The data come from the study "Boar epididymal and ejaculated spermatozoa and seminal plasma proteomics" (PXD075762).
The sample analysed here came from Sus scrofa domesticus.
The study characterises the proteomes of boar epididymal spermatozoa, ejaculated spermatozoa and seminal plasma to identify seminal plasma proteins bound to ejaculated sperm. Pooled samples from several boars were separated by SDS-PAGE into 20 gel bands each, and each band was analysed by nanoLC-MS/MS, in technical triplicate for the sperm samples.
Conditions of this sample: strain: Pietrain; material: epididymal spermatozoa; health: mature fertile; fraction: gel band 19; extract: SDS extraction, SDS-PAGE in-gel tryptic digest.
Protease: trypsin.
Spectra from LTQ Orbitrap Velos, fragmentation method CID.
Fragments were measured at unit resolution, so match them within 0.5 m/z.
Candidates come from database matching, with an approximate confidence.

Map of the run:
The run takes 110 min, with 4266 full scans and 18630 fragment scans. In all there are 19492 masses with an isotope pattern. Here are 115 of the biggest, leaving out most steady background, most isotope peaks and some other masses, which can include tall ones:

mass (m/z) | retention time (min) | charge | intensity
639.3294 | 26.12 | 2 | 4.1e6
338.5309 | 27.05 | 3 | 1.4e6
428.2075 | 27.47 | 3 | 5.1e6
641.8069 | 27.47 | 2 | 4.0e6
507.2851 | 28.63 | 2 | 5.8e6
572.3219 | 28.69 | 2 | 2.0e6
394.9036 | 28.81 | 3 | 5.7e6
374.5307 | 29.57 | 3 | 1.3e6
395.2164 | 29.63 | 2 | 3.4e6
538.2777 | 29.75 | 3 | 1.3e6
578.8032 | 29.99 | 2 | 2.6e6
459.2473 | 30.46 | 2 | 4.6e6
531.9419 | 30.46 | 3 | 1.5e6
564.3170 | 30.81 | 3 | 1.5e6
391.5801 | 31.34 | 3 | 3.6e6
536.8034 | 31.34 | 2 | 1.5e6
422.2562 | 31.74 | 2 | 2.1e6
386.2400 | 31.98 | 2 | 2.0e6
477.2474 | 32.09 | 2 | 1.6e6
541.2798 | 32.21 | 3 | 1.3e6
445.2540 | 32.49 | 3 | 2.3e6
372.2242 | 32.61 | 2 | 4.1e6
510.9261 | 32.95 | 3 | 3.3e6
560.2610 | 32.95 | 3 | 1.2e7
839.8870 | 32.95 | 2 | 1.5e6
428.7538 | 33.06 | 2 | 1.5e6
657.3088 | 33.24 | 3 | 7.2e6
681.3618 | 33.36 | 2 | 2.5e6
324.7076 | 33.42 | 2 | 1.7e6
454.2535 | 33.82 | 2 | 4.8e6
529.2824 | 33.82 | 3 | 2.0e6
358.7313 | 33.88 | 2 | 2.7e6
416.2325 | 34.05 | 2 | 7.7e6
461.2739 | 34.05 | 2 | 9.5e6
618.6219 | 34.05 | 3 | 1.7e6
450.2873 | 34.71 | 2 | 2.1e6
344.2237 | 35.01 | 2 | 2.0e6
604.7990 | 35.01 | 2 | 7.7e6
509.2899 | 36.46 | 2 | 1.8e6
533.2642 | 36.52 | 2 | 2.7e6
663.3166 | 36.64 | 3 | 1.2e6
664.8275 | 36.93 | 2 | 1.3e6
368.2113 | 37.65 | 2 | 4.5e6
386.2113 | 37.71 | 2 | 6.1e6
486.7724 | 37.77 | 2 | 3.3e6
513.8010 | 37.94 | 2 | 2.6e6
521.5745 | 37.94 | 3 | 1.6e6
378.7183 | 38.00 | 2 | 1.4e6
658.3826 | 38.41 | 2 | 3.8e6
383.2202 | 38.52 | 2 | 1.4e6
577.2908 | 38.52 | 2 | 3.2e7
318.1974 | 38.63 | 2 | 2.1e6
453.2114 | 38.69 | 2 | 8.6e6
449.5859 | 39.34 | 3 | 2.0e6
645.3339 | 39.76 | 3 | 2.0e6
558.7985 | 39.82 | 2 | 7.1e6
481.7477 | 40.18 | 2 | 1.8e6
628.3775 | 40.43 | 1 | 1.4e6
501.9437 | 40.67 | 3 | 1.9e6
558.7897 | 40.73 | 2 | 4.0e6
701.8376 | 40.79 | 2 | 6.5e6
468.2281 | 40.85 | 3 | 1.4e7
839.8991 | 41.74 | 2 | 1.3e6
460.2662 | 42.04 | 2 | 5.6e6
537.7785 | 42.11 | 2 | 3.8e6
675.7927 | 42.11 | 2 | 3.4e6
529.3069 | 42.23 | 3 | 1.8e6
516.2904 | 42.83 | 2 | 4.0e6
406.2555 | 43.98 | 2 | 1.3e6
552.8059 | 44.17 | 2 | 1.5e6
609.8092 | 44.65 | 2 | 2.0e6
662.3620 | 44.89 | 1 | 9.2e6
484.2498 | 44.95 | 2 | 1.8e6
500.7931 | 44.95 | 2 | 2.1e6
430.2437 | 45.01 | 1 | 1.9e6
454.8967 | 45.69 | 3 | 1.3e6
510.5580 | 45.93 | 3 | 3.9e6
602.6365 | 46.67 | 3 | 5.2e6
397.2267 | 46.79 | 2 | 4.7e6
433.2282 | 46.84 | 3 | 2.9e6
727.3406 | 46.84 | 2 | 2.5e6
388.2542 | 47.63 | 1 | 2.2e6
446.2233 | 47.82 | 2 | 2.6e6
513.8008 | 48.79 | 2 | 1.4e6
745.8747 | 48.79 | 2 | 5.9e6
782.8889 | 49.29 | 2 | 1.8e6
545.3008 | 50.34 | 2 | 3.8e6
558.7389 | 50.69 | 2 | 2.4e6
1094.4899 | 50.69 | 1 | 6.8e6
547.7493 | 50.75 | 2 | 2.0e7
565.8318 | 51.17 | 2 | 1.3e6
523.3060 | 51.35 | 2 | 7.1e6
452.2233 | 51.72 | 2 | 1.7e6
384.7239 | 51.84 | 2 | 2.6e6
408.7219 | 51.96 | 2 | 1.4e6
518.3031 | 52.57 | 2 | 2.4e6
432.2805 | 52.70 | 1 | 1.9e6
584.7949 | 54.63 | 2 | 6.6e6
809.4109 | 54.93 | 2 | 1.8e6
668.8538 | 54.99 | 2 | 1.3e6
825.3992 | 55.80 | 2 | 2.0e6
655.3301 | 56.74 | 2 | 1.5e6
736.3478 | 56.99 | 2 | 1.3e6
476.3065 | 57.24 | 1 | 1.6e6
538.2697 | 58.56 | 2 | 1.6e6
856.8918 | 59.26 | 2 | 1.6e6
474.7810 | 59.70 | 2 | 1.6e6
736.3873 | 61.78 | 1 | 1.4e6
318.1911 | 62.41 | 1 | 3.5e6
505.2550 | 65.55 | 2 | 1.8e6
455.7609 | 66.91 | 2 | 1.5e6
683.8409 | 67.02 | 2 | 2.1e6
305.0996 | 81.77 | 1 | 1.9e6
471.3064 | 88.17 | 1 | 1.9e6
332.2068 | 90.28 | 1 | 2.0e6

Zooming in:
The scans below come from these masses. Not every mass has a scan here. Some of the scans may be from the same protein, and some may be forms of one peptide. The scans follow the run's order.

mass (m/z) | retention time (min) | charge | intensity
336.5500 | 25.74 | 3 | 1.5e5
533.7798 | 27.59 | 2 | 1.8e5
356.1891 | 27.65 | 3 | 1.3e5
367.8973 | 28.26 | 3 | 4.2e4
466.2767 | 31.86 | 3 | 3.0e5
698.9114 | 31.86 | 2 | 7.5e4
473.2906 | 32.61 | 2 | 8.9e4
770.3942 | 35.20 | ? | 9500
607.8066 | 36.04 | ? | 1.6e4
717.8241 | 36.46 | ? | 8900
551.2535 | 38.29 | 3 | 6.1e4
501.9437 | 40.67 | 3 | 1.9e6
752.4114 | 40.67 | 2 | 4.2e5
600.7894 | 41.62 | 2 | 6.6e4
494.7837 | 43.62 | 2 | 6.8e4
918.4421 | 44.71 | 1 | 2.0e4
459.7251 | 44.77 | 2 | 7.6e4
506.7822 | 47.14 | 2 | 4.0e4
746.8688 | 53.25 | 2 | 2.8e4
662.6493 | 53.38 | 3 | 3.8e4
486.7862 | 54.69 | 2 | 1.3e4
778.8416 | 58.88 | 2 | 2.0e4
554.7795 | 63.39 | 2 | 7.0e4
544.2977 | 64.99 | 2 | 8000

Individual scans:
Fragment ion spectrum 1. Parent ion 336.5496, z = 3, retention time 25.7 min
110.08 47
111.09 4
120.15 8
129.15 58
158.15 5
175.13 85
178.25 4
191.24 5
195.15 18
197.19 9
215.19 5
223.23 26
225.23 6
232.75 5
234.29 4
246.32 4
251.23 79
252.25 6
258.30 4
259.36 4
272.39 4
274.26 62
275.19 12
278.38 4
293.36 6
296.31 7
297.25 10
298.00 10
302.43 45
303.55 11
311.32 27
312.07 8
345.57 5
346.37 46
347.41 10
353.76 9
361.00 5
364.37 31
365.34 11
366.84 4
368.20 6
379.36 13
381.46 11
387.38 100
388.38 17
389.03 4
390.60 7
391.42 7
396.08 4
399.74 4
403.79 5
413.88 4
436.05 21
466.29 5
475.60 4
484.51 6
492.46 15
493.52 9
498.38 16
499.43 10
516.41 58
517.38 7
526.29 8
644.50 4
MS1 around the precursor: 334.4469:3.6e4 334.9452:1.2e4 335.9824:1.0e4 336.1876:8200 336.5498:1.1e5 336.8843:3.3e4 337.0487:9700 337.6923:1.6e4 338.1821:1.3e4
Ranking:
  HLLKEIVR 99%
Annotated peaks:
110.08	imm(H)
158.15	y1-NH3
175.13	y1
223.23	a2
251.23	b2
274.26	y2
302.43	b5-H2O^2+
311.32	b5^2+
364.37	b3
365.34	b3 isotope
379.36	y6^2+
387.38	y3
388.38	y3 isotope
436.05	y7^2+
492.46	b4
498.38	y4-H2O
516.41	y4
517.38	y4 isotope
644.50	y5

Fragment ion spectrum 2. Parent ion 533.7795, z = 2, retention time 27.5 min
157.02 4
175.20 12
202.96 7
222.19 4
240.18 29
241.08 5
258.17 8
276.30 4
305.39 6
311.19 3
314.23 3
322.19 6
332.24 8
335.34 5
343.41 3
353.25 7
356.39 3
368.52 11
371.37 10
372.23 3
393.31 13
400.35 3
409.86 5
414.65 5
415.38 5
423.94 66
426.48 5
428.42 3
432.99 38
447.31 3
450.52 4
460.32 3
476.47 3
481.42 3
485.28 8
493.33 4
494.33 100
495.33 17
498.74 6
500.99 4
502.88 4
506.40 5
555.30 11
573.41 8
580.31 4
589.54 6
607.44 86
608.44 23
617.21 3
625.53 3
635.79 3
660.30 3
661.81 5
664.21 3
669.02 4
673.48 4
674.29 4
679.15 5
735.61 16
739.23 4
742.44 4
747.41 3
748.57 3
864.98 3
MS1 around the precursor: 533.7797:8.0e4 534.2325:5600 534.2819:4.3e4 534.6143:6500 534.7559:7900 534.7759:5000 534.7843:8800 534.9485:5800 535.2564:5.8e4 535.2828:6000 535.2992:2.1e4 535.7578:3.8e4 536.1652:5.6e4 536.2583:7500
Ranking:
  SDEKLTAFR 99%
Annotated peaks:
175.20	y1 or a2
314.23	b3-H2O
322.19	y2
332.24	b3
368.52	y6^2+
393.31	y3
423.94	y7-H2O^2+
432.99	y7^2+
460.32	b4
494.33	y4
495.33	y4 isotope
555.30	b5-H2O
573.41	b5
607.44	y5
608.44	y5 isotope
735.61	y6

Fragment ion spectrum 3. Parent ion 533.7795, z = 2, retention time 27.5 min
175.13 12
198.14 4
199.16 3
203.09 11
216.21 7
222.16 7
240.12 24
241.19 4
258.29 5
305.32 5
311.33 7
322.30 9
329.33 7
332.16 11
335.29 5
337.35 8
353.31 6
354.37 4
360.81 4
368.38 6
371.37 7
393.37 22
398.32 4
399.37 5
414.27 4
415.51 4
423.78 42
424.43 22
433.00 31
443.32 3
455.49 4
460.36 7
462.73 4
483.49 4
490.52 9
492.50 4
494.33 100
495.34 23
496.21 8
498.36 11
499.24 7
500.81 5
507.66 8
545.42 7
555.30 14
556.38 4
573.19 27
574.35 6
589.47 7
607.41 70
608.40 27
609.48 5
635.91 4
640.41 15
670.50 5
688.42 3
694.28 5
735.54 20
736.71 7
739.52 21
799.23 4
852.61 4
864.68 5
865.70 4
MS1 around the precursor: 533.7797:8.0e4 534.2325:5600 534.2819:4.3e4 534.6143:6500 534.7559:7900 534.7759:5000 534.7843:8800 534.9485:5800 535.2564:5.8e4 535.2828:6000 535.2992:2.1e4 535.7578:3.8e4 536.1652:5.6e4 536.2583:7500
The same precursor as scan 2 and at about the same time. Shared peaks include that scan's b4, b5, y2, y3, y4, y5, y6 and y7^2+.
Ranking:
  SDEKLTAFR 99%
Annotated peaks:
175.13	y1 or a2
203.09	b2
322.30	y2
332.16	b3
393.37	y3
423.78	y7-H2O^2+
433.00	y7^2+
460.36	b4
490.52	y8^2+
494.33	y4
495.34	y4 isotope
555.30	b5-H2O
573.19	b5
574.35	b5 isotope
589.47	y5-H2O
607.41	y5
608.40	y5 isotope
735.54	y6
736.71	y6 isotope

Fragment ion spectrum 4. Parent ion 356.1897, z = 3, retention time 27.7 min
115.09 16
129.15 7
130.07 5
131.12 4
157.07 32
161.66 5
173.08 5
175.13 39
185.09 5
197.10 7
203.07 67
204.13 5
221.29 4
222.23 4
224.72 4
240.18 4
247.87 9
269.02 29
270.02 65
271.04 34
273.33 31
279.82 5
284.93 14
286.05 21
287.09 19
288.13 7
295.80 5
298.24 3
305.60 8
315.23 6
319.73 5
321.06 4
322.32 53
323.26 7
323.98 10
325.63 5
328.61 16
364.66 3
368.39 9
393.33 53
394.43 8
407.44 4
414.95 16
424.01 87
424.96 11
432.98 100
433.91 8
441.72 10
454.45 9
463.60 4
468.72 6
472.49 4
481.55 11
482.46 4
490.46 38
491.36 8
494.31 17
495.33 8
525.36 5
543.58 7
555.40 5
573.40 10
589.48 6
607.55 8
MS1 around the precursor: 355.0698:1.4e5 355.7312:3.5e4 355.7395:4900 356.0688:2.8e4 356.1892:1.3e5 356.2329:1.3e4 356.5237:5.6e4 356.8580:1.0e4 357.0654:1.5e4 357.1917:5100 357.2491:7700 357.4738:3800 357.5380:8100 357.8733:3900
Same neutral mass as scan 2, at another charge and at about the same time. Recurring here: that scan's b5, y2, y3, y4, y5, y6^2+ and y7^2+.
Ranking:
  SDEKLTAFR 99%
Annotated peaks:
157.07	y1-H2O
175.13	y1 or a2
185.09	b2-H2O
203.07	b2
247.87	y4^2+
322.32	y2
368.39	y6^2+
393.33	y3
394.43	y3 isotope
432.98	y7^2+
490.46	y8^2+
494.31	y4
573.40	b5
607.55	y5

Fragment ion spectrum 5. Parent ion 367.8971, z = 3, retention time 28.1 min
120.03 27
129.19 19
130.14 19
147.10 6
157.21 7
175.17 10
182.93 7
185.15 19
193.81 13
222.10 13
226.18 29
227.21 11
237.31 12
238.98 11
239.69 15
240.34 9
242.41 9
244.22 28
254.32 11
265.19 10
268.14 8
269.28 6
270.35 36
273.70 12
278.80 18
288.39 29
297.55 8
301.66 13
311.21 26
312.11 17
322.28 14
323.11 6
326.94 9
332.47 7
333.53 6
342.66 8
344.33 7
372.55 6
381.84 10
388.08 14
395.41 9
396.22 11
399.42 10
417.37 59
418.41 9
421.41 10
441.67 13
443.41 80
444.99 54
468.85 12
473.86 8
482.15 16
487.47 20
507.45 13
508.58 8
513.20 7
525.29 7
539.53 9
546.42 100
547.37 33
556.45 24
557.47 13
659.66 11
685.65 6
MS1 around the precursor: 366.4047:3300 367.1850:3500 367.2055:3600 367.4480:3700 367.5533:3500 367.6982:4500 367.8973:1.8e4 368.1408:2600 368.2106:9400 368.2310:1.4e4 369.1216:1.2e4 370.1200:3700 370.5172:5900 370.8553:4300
Ranking:
  RLFELAKPK 99%
Annotated peaks:
120.03	imm(F)
129.19	a1 or y1-H2O
147.10	y1
244.22	y2
270.35	b2
273.70	b4^2+
278.80	y5^2+
417.37	b3
418.41	b3 isotope
443.41	y4
546.42	b4
547.37	b4 isotope
556.45	y5
685.65	y6

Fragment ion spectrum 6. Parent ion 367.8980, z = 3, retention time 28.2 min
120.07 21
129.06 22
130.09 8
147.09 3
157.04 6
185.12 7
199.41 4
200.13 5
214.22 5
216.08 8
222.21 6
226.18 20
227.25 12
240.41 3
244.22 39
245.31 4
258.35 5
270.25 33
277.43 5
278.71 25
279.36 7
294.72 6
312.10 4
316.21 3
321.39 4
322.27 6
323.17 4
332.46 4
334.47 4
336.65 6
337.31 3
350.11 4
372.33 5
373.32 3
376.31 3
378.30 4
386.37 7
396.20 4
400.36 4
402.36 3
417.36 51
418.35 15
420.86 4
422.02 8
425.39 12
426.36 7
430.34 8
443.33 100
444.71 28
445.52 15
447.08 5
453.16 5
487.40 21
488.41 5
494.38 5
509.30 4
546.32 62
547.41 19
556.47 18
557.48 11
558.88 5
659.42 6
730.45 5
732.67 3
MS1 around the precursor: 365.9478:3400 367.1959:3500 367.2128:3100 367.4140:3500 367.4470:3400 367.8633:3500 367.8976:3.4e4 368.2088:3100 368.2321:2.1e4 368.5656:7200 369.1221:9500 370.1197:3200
Same precursor as scan 5 and at about the same time. Shared peaks include that scan's b2, b3, b4, y1, y2, y4, y5 and y5^2+.
Ranking:
  RLFELAKPK 99%
Annotated peaks:
120.07	imm(F)
129.06	a1 or y1-H2O
147.09	y1
222.21	y4^2+
226.18	y2-H2O
244.22	y2
270.25	b2
278.71	y5^2+
372.33	y3
417.36	b3
418.35	b3 isotope
443.33	y4
546.32	b4
547.41	b4 isotope
556.47	y5
659.42	b5
730.45	b6

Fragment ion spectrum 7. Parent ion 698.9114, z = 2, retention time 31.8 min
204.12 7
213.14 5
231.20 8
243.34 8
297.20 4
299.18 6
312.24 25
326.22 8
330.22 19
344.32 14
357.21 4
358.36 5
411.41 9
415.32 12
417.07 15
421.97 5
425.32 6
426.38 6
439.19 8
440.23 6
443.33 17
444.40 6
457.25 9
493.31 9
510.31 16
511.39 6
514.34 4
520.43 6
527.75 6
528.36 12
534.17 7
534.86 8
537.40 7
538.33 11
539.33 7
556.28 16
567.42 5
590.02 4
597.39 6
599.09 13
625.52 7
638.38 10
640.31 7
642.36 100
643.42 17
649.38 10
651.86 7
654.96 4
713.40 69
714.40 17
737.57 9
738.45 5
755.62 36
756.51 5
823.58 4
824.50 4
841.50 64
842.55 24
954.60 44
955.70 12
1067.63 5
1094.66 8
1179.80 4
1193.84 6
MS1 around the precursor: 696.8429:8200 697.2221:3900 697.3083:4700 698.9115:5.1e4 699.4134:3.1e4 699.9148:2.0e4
Ranking:
  VTEILKAPQNVGK 99%
Annotated peaks:
204.12	y2
312.24	b3-H2O
330.22	b3
357.21	y7^2+
415.32	a4
425.32	b4-H2O
443.33	b4
444.40	b4 isotope
528.36	a5
538.33	b5-H2O
556.28	b5
599.09	y11^2+
642.36	y6
643.42	y6 isotope
649.38	y12^2+
713.40	y7
714.40	y7 isotope
755.62	b7
756.51	b7 isotope
823.58	y8-H2O
841.50	y8
842.55	y8 isotope
954.60	y9
955.70	y9 isotope
1067.63	y10
1094.66	b10
1193.84	b11

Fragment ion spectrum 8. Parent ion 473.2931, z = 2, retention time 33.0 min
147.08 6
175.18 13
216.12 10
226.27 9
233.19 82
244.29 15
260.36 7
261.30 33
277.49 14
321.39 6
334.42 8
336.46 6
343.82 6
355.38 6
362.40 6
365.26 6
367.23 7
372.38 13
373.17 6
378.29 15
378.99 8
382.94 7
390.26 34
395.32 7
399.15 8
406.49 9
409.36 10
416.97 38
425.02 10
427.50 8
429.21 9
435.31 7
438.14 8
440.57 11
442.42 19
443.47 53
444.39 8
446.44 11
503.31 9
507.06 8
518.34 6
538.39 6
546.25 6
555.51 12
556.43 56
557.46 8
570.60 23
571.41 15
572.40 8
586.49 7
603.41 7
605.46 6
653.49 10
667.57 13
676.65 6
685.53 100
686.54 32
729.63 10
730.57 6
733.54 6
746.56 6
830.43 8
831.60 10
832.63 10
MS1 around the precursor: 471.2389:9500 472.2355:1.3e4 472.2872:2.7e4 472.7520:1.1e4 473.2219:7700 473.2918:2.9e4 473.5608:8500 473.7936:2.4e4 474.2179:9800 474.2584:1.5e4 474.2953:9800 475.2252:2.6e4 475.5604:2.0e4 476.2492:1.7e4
Relative to scan 5, the neutral mass is about 156.10 Da lighter. Recurring here: scan 5's y1, y2, y4, y5 and y6. Moved by the same mass: scan 5's b3 to 261.30 (b2 here), b4 to 390.26 (b3 here).
Ranking:
  LFELAKPK 99%
Annotated peaks:
147.08	y1
226.27	y2-H2O
233.19	a2
244.29	y2
261.30	b2
355.38	y3-NH3
362.40	a3
372.38	y3
390.26	b3
416.97	y7^2+
443.47	y4
444.39	y4 isotope
503.31	b4
556.43	y5
557.46	y5 isotope
685.53	y6
686.54	y6 isotope
832.63	y7

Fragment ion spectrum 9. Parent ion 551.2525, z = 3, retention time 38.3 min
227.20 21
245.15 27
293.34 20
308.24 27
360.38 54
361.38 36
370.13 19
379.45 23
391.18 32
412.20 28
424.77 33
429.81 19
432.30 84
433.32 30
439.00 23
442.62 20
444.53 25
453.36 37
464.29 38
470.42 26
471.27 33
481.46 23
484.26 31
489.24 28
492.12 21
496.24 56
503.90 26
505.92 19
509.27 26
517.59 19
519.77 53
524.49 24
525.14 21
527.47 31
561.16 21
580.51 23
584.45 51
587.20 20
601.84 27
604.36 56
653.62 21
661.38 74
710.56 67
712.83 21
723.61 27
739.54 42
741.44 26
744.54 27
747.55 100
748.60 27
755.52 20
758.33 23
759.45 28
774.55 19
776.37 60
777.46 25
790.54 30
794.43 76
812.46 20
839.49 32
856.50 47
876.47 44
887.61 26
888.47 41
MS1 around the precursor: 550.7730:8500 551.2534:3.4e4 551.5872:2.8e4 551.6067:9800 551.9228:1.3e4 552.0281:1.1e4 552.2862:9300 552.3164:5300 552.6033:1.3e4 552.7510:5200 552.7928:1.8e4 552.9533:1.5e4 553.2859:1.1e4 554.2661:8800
Ranking:
  AARLN(+0.98)GYEDGGDAWR 95%
Annotated peaks:
429.81	b8-H2O^2+
432.30	y3
433.32	y3 isotope
439.00	b8^2+
453.36	y8^2+
496.24	b9^2+
525.14	b10^2+
584.45	b6
601.84	b12-H2O^2+
604.36	y5
661.38	y6
739.54	b14^2+
755.52	y13^2+
776.37	y7
777.46	y7 isotope
876.47	b8

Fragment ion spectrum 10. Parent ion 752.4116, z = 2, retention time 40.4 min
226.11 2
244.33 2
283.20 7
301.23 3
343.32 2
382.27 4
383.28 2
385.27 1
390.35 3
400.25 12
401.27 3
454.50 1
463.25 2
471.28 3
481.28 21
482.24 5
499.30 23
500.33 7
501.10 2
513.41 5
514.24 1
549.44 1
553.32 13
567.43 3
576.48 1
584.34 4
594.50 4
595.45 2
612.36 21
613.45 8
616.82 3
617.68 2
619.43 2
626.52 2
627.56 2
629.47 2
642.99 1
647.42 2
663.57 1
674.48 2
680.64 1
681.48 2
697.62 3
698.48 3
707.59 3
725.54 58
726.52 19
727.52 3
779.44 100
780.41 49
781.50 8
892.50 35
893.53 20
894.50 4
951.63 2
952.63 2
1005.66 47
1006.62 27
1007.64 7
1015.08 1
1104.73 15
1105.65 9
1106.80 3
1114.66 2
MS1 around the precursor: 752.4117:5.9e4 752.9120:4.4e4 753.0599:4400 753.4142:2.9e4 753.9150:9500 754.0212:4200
Ranking:
  VGDKVLLPEYGGTR 99%
Annotated peaks:
382.27	b4-H2O
400.25	b4
401.27	b4 isotope
471.28	a5
481.28	b5-H2O
499.30	b5
500.33	b5 isotope
553.32	y5
584.34	a6
594.50	b6-H2O
612.36	b6
613.45	b6 isotope
616.82	y11^2+
707.59	b7-H2O
725.54	b7
726.52	b7 isotope
779.44	y7
780.41	y7 isotope
892.50	y8
893.53	y8 isotope
951.63	b9
1005.66	y9
1006.62	y9 isotope
1104.73	y10
1105.65	y10 isotope
1114.66	b10

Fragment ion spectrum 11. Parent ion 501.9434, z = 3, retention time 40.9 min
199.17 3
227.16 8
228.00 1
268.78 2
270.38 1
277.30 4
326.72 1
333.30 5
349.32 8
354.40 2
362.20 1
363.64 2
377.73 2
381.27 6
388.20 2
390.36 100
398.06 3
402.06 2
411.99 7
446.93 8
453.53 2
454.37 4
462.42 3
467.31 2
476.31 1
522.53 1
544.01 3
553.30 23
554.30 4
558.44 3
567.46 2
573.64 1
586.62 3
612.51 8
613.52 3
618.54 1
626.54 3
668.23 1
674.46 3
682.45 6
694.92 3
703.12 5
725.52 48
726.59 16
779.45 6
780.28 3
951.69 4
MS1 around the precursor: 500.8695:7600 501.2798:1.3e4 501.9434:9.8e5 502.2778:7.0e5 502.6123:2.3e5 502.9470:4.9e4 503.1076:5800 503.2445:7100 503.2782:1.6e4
Same neutral mass as scan 10, in a different charge state and at about the same time. The peaks in common include that scan's b6, b7, b9, y5 and y7.
Ranking:
  VGDKVLLPEYGGTR 99%
Annotated peaks:
277.30	y5^2+
333.30	y3
354.40	b7-H2O^2+
381.27	y7-H2O^2+
390.36	y4
446.93	y8^2+
553.30	y5
554.30	y5 isotope
586.62	b11^2+
612.51	b6
613.52	b6 isotope
674.46	y12^2+
682.45	y6
703.12	y13^2+
725.52	b7
726.59	b7 isotope
779.45	y7
780.28	y7 isotope
951.69	b9

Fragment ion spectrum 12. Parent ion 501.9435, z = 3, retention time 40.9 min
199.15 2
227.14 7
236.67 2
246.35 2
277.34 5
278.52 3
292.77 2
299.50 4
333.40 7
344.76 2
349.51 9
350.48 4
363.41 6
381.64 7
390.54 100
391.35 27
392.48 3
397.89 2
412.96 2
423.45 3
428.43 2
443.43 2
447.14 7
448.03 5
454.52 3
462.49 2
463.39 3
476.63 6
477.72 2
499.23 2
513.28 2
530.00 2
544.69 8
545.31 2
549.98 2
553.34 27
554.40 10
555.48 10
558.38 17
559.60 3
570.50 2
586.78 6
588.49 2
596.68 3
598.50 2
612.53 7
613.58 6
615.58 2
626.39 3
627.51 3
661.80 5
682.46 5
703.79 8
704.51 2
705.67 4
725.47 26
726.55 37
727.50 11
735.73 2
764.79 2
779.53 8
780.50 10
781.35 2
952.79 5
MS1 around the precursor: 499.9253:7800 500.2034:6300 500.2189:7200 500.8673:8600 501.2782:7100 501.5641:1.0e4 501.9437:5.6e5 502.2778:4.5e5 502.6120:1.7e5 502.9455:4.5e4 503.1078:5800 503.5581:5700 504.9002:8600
Same neutral mass as scan 10, in a different charge state. The peaks in common include that scan's b6, b7, y5 and y7.
Ranking:
  VGDKVLLPEYGGTR 99%
Annotated peaks:
333.40	y3
363.41	b7^2+
390.54	y7^2+ or y4
476.63	b9^2+
553.34	y5
554.40	y5 isotope
612.53	b6
682.46	y6
725.47	b7
779.53	y7

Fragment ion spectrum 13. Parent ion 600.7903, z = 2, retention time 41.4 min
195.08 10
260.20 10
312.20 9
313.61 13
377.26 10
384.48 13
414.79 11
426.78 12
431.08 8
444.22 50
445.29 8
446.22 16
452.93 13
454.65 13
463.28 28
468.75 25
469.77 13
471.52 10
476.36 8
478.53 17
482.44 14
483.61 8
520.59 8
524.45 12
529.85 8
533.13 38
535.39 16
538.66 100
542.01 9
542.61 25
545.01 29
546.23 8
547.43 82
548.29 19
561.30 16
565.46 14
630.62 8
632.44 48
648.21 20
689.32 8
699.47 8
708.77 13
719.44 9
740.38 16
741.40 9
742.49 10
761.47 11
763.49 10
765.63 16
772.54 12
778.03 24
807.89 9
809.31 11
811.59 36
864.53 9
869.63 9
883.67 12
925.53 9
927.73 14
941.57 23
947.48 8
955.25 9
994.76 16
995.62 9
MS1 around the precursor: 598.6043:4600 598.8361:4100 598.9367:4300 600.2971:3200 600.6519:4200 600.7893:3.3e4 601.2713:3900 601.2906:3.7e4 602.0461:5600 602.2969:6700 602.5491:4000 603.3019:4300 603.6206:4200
Ranking: none found

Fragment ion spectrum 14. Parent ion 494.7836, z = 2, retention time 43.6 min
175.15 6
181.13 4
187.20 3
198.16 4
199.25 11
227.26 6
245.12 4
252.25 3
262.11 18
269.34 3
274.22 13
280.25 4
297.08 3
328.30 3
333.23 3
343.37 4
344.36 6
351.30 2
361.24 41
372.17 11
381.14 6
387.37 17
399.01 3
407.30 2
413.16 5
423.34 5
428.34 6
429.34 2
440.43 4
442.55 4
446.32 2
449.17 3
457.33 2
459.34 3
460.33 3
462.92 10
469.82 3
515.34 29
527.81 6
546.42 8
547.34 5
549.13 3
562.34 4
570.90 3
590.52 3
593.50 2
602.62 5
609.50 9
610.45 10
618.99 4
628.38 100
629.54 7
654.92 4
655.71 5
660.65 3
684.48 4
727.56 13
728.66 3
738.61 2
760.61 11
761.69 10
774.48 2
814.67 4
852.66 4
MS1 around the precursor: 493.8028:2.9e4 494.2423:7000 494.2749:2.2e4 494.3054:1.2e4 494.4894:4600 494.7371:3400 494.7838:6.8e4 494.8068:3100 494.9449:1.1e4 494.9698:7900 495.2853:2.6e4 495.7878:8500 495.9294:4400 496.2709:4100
Ranking:
  M(+15.99)NVLQIVR 99%
Annotated peaks:
175.15	y1
245.12	b2-NH3
262.11	b2
274.22	y2
333.23	a3
361.24	b3
387.37	y3
457.33	b4-NH3
515.34	y4
610.45	y5-H2O
628.38	y5
629.54	y5 isotope
727.56	y6
728.66	y6 isotope

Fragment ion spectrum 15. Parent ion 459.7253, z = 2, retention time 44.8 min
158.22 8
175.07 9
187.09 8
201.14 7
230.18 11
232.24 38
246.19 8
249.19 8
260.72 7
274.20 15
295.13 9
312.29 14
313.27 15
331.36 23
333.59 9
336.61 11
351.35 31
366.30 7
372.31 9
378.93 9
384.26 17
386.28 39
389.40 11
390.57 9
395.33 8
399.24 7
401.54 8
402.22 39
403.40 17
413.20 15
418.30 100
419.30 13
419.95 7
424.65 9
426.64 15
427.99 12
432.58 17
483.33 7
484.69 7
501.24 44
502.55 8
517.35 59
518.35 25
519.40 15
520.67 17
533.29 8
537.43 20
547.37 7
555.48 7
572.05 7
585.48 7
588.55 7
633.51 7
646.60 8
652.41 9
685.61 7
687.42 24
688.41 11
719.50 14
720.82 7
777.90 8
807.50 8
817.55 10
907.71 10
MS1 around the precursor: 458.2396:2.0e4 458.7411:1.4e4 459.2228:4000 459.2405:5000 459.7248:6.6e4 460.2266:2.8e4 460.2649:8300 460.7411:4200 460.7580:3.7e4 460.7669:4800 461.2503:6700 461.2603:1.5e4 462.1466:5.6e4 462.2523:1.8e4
Ranking:
  (+42.01)-SGSGAVWGR 99%
Annotated peaks:
175.07	y1
187.09	b2
232.24	y2
246.19	a3
274.20	b3
313.27	b4-H2O
384.26	b5-H2O
386.28	y8-H2O^2+
395.33	y8^2+
402.22	b5
418.30	y3
419.30	y3 isotope
483.33	b6-H2O
501.24	b6
517.35	y4
518.35	y4 isotope
588.55	y5
687.42	b7
688.41	b7 isotope

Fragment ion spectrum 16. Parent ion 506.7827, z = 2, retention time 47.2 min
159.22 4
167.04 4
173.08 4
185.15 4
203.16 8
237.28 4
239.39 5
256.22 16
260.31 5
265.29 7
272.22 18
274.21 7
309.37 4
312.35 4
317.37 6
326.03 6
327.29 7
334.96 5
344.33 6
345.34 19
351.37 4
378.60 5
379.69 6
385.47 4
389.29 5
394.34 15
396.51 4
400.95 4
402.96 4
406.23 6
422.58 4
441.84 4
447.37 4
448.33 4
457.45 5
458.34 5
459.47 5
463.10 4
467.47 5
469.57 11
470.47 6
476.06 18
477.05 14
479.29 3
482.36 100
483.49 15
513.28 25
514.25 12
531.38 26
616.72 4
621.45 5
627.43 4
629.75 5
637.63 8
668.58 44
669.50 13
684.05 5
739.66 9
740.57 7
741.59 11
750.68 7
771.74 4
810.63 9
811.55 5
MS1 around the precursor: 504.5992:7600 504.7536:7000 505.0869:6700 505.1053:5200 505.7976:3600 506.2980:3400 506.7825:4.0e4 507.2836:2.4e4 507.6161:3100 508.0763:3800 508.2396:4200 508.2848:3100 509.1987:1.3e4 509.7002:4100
Ranking:
  TTAAWPIPR 99%
Annotated peaks:
159.22	imm(W)
185.15	b2-H2O
203.16	b2
256.22	b3-H2O
272.22	y2
274.21	b3
327.29	b4-H2O
345.34	b4
385.47	y3
482.36	y4
483.49	y4 isotope
513.28	b5-H2O
514.25	b5-H2O isotope
531.38	b5
668.58	y5
669.50	y5 isotope
739.66	y6
741.59	b7
810.63	y7
811.55	y7 isotope

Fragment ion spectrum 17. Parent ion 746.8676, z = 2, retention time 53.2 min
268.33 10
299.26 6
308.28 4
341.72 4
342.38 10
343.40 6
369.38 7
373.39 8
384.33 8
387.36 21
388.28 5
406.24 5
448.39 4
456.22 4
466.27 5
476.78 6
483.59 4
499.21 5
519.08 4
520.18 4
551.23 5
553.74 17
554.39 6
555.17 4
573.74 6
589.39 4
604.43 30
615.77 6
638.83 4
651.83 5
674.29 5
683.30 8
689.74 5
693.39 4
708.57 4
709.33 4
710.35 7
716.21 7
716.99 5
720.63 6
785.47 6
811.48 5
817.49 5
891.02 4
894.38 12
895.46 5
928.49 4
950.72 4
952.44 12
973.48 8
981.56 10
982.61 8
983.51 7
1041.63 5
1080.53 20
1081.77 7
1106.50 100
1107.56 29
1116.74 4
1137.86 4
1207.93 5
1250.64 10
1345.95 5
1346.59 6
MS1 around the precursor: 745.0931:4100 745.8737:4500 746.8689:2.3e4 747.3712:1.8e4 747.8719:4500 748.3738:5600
Ranking:
  ATLTPGPGDYFPEK 99%
Annotated peaks:
373.39	y3
387.36	b4
388.28	b4 isotope
456.22	a5
466.27	b5-H2O
476.78	y8^2+
520.18	y4
553.74	y10^2+
604.43	y11^2+
683.30	y5
952.44	y8
973.48	b10
1106.50	y10
1107.56	y10 isotope
1346.59	b13

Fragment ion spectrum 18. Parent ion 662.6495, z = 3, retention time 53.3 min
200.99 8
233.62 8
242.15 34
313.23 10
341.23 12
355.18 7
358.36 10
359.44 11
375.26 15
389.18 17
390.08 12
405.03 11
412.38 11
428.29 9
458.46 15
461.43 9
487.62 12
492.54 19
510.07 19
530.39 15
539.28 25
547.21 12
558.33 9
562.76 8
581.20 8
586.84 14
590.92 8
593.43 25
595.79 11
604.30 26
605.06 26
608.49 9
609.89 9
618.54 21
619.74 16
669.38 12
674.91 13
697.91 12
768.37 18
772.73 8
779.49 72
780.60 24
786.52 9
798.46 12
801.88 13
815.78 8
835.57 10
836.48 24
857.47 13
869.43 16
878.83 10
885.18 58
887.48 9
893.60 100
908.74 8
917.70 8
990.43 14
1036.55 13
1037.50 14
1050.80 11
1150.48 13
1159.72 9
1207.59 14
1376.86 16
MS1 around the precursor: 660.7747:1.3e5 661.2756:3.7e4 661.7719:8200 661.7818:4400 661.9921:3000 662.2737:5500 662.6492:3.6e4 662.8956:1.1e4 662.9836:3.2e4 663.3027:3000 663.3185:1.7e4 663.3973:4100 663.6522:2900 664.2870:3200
Ranking:
  SITKENYNQEWW(+31.99)SLR 85%
  something unlisted 15%
Annotated peaks:
200.99	b2
375.26	y3
412.38	b4-H2O
593.43	y4
604.30	b10^2+
779.49	y5
780.60	y5 isotope
836.48	b7
893.60	y13^2+
1036.55	y7
1150.48	y8
1207.59	b10

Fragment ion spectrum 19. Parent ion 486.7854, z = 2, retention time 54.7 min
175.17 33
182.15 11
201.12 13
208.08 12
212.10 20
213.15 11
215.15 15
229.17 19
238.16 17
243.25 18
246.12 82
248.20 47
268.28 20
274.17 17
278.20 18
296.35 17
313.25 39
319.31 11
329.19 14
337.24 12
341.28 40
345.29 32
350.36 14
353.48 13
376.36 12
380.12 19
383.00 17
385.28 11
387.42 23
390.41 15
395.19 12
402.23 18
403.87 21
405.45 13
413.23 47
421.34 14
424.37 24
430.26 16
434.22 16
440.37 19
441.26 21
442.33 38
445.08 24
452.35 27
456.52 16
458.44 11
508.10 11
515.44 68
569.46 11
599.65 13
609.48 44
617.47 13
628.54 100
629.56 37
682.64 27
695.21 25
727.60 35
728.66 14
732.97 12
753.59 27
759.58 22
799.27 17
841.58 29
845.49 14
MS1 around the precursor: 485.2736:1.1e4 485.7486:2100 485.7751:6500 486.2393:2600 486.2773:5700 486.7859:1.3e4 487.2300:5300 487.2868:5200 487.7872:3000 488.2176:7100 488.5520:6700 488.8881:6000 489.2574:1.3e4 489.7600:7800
Against scan 14, the neutral mass is about 16.00 Da lighter. The peaks in common include scan 14's y1, y2, y3, y4, y5 and y6. Shifted by that mass: scan 14's b2 to 246.12, b3 to 345.29.
Ranking:
  MNVLQIVR 99%
Annotated peaks:
175.17	y1
229.17	b2-NH3
246.12	b2
274.17	y2
345.29	b3
387.42	y3
421.34	y7^2+
440.37	b4-H2O
458.44	b4
515.44	y4
628.54	y5
629.56	y5 isotope
727.60	y6
728.66	y6 isotope
841.58	y7

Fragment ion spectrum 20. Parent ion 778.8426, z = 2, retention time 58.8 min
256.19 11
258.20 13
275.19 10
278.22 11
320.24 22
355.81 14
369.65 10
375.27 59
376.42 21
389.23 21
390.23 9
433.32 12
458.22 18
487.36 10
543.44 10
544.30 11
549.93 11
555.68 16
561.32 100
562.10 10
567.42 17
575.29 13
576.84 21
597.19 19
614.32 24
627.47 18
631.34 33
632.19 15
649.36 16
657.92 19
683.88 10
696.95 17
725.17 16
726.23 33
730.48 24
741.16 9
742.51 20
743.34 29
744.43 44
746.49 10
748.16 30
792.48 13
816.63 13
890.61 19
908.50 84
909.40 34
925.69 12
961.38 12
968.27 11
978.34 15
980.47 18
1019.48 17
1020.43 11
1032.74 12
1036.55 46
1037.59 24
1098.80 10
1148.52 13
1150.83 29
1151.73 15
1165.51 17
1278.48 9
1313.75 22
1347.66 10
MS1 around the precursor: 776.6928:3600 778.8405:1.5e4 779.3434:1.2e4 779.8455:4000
Ranking:
  ENYNQEW(+31.99)WSLR 60%
  something unlisted 40%
Annotated peaks:
375.27	y3
376.42	y3 isotope
389.23	b3-H2O
544.30	y4-NH3
561.32	y4
631.34	b5-H2O
632.19	b5-H2O isotope
649.36	b5
908.50	y6
909.40	y6 isotope
978.34	b7-H2O
1019.48	y7-NH3
1020.43	y7-NH3 isotope
1036.55	y7
1037.59	y7 isotope
1165.51	b8-NH3
1313.75	y9

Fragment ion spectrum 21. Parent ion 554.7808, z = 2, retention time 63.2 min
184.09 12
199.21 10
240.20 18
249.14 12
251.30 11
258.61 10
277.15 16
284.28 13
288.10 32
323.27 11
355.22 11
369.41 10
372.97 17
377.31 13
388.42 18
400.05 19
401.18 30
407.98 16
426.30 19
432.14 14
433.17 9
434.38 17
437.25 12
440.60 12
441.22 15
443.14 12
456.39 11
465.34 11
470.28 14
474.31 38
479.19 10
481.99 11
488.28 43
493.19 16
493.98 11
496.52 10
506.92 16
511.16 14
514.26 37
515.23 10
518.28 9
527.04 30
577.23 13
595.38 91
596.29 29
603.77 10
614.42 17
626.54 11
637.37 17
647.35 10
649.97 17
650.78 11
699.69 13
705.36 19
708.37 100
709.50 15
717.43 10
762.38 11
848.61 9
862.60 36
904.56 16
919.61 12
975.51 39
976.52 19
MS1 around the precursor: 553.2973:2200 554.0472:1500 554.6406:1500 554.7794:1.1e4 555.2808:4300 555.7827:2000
Ranking:
  DGDILGKYID 98%
Annotated peaks:
288.10	b3
401.18	b4
488.28	b9^2+ or y9-H2O^2+
514.26	b5
515.23	b5 isotope
595.38	y5
596.29	y5 isotope
708.37	y6
709.50	y6 isotope
862.60	b8
975.51	b9

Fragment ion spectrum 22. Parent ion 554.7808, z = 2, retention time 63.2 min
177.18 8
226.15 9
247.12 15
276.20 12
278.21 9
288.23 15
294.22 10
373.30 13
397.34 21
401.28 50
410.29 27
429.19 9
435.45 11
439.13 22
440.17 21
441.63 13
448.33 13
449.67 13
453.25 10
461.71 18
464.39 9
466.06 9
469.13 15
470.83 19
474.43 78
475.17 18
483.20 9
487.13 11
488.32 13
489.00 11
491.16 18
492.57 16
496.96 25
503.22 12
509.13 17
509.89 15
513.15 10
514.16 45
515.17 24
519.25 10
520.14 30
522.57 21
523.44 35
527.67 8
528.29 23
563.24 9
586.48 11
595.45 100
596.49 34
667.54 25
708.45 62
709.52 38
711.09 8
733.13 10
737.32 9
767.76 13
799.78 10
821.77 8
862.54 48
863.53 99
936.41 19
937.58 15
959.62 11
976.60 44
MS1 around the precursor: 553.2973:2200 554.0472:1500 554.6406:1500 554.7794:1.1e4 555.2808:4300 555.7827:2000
Same precursor as scan 21 and at about the same time. Shared peaks include scan 21's b3, b4, b8, y5 and y6.
Ranking:
  DGDILGKYID 99%
Annotated peaks:
247.12	y2
288.23	b3
373.30	a4
401.28	b4
410.29	y3
595.45	y5
596.49	y5 isotope
708.45	y6
821.77	y7
862.54	b8
976.60	y9-NH3

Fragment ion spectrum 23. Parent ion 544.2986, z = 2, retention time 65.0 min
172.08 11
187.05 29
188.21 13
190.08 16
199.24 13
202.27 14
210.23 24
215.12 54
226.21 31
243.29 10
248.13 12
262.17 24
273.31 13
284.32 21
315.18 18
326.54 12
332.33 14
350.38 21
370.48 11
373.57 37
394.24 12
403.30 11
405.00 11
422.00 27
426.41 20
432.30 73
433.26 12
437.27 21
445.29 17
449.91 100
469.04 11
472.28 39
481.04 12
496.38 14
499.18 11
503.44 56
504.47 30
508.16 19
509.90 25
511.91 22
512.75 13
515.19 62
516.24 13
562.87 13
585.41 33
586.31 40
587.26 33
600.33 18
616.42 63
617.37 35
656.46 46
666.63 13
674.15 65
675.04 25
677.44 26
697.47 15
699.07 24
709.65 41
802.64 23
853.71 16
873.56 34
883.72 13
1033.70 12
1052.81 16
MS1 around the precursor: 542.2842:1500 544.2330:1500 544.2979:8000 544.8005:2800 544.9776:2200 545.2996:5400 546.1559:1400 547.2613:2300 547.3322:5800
Ranking:
  DVAWIAGISR 99%
Annotated peaks:
215.12	b2
262.17	y2
432.30	y4
433.26	y4 isotope
437.27	y8^2+
472.28	b4
503.44	y5
585.41	b5
616.42	y6
656.46	b6
802.64	y7
873.56	y8

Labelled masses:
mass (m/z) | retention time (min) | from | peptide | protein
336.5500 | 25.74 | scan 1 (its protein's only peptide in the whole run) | HLLKEIVR | INSL6 (rests on one peptide)
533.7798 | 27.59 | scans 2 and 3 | SDEKLTAFR | NADH dehydrogenase [ubiquinone] 1 beta subcomplex subunit 1 (A0A480JM54)
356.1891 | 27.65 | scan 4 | SDEKLTAFR | NADH dehydrogenase [ubiquinone] 1 beta subcomplex subunit 1 (A0A480JM54)
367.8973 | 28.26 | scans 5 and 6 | RLFELAKPK | SPMAP2
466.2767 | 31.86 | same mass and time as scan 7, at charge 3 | VTEILKAPQNVGK | NTR domain-containing protein (A0A8D1C775)
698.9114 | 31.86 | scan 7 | VTEILKAPQNVGK | NTR domain-containing protein (A0A8D1C775)
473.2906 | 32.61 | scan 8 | LFELAKPK | SPMAP2
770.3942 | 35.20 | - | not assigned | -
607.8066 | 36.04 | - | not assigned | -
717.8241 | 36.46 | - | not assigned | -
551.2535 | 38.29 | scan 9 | AARLN(+0.98)GYEDGGDAWR | ACE
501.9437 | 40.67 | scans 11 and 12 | VGDKVLLPEYGGTR | 10 kDa heat shock protein, mitochondrial (A0A8D1CMS5)
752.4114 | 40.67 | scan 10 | VGDKVLLPEYGGTR | 10 kDa heat shock protein, mitochondrial (A0A8D1CMS5)
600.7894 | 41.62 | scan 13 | not assigned | -
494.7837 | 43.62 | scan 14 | M(+15.99)NVLQIVR | NADH dehydrogenase [ubiquinone] 1 beta subcomplex subunit 1 (A0A480JM54)
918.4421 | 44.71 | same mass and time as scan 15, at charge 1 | (+42.01)-SGSGAVWGR | NADH:ubiquinone oxidoreductase complex assembly factor 8 (A0A4X1UEL3)
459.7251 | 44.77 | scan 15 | (+42.01)-SGSGAVWGR | NADH:ubiquinone oxidoreductase complex assembly factor 8 (A0A4X1UEL3)
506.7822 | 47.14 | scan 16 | TTAAWPIPR | SPMAP2
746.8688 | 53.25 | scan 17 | ATLTPGPGDYFPEK | CIMAP1A
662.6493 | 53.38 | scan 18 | SITKENYNQEWW(+31.99)SLR | ACE
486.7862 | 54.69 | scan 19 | MNVLQIVR | NADH dehydrogenase [ubiquinone] 1 beta subcomplex subunit 1 (A0A480JM54)
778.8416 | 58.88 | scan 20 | ENYNQEW(+31.99)WSLR (uncertain) | ACE, if the peptide is right
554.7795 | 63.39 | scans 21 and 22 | DGDILGKYID | a variant or close relative of 10 kDa heat shock protein, mitochondrial (A0A8D1CMS5)
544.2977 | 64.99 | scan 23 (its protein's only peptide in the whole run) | DVAWIAGISR | BANF2 (rests on one peptide)

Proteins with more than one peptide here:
- Scans 2, 3, 4, 14 and 19: 2 peptides of NADH dehydrogenase [ubiquinone] 1 beta subcomplex subunit 1 (A0A480JM54). These scans cover residues 50-57 and 79-87 of its 106 residues.
- Scans 5, 6, 8 and 16: 3 peptides of Testicular haploid expressed gene protein (SPMAP2, A0A4X1VVR5). These scans cover residues 125-133 and 211-219 of its 431 residues.
- Scans 9 and 18: 2 peptides of Angiotensin-converting enzyme (ACE, F1RRW5). These scans cover residues 815-829 and 1083-1097 of its 1309 residues. Scan 20 may belong here too.
- Scans 10, 11, 12, 21 and 22: 2 peptides of 10 kDa heat shock protein, mitochondrial (A0A8D1CMS5) or of its close relatives.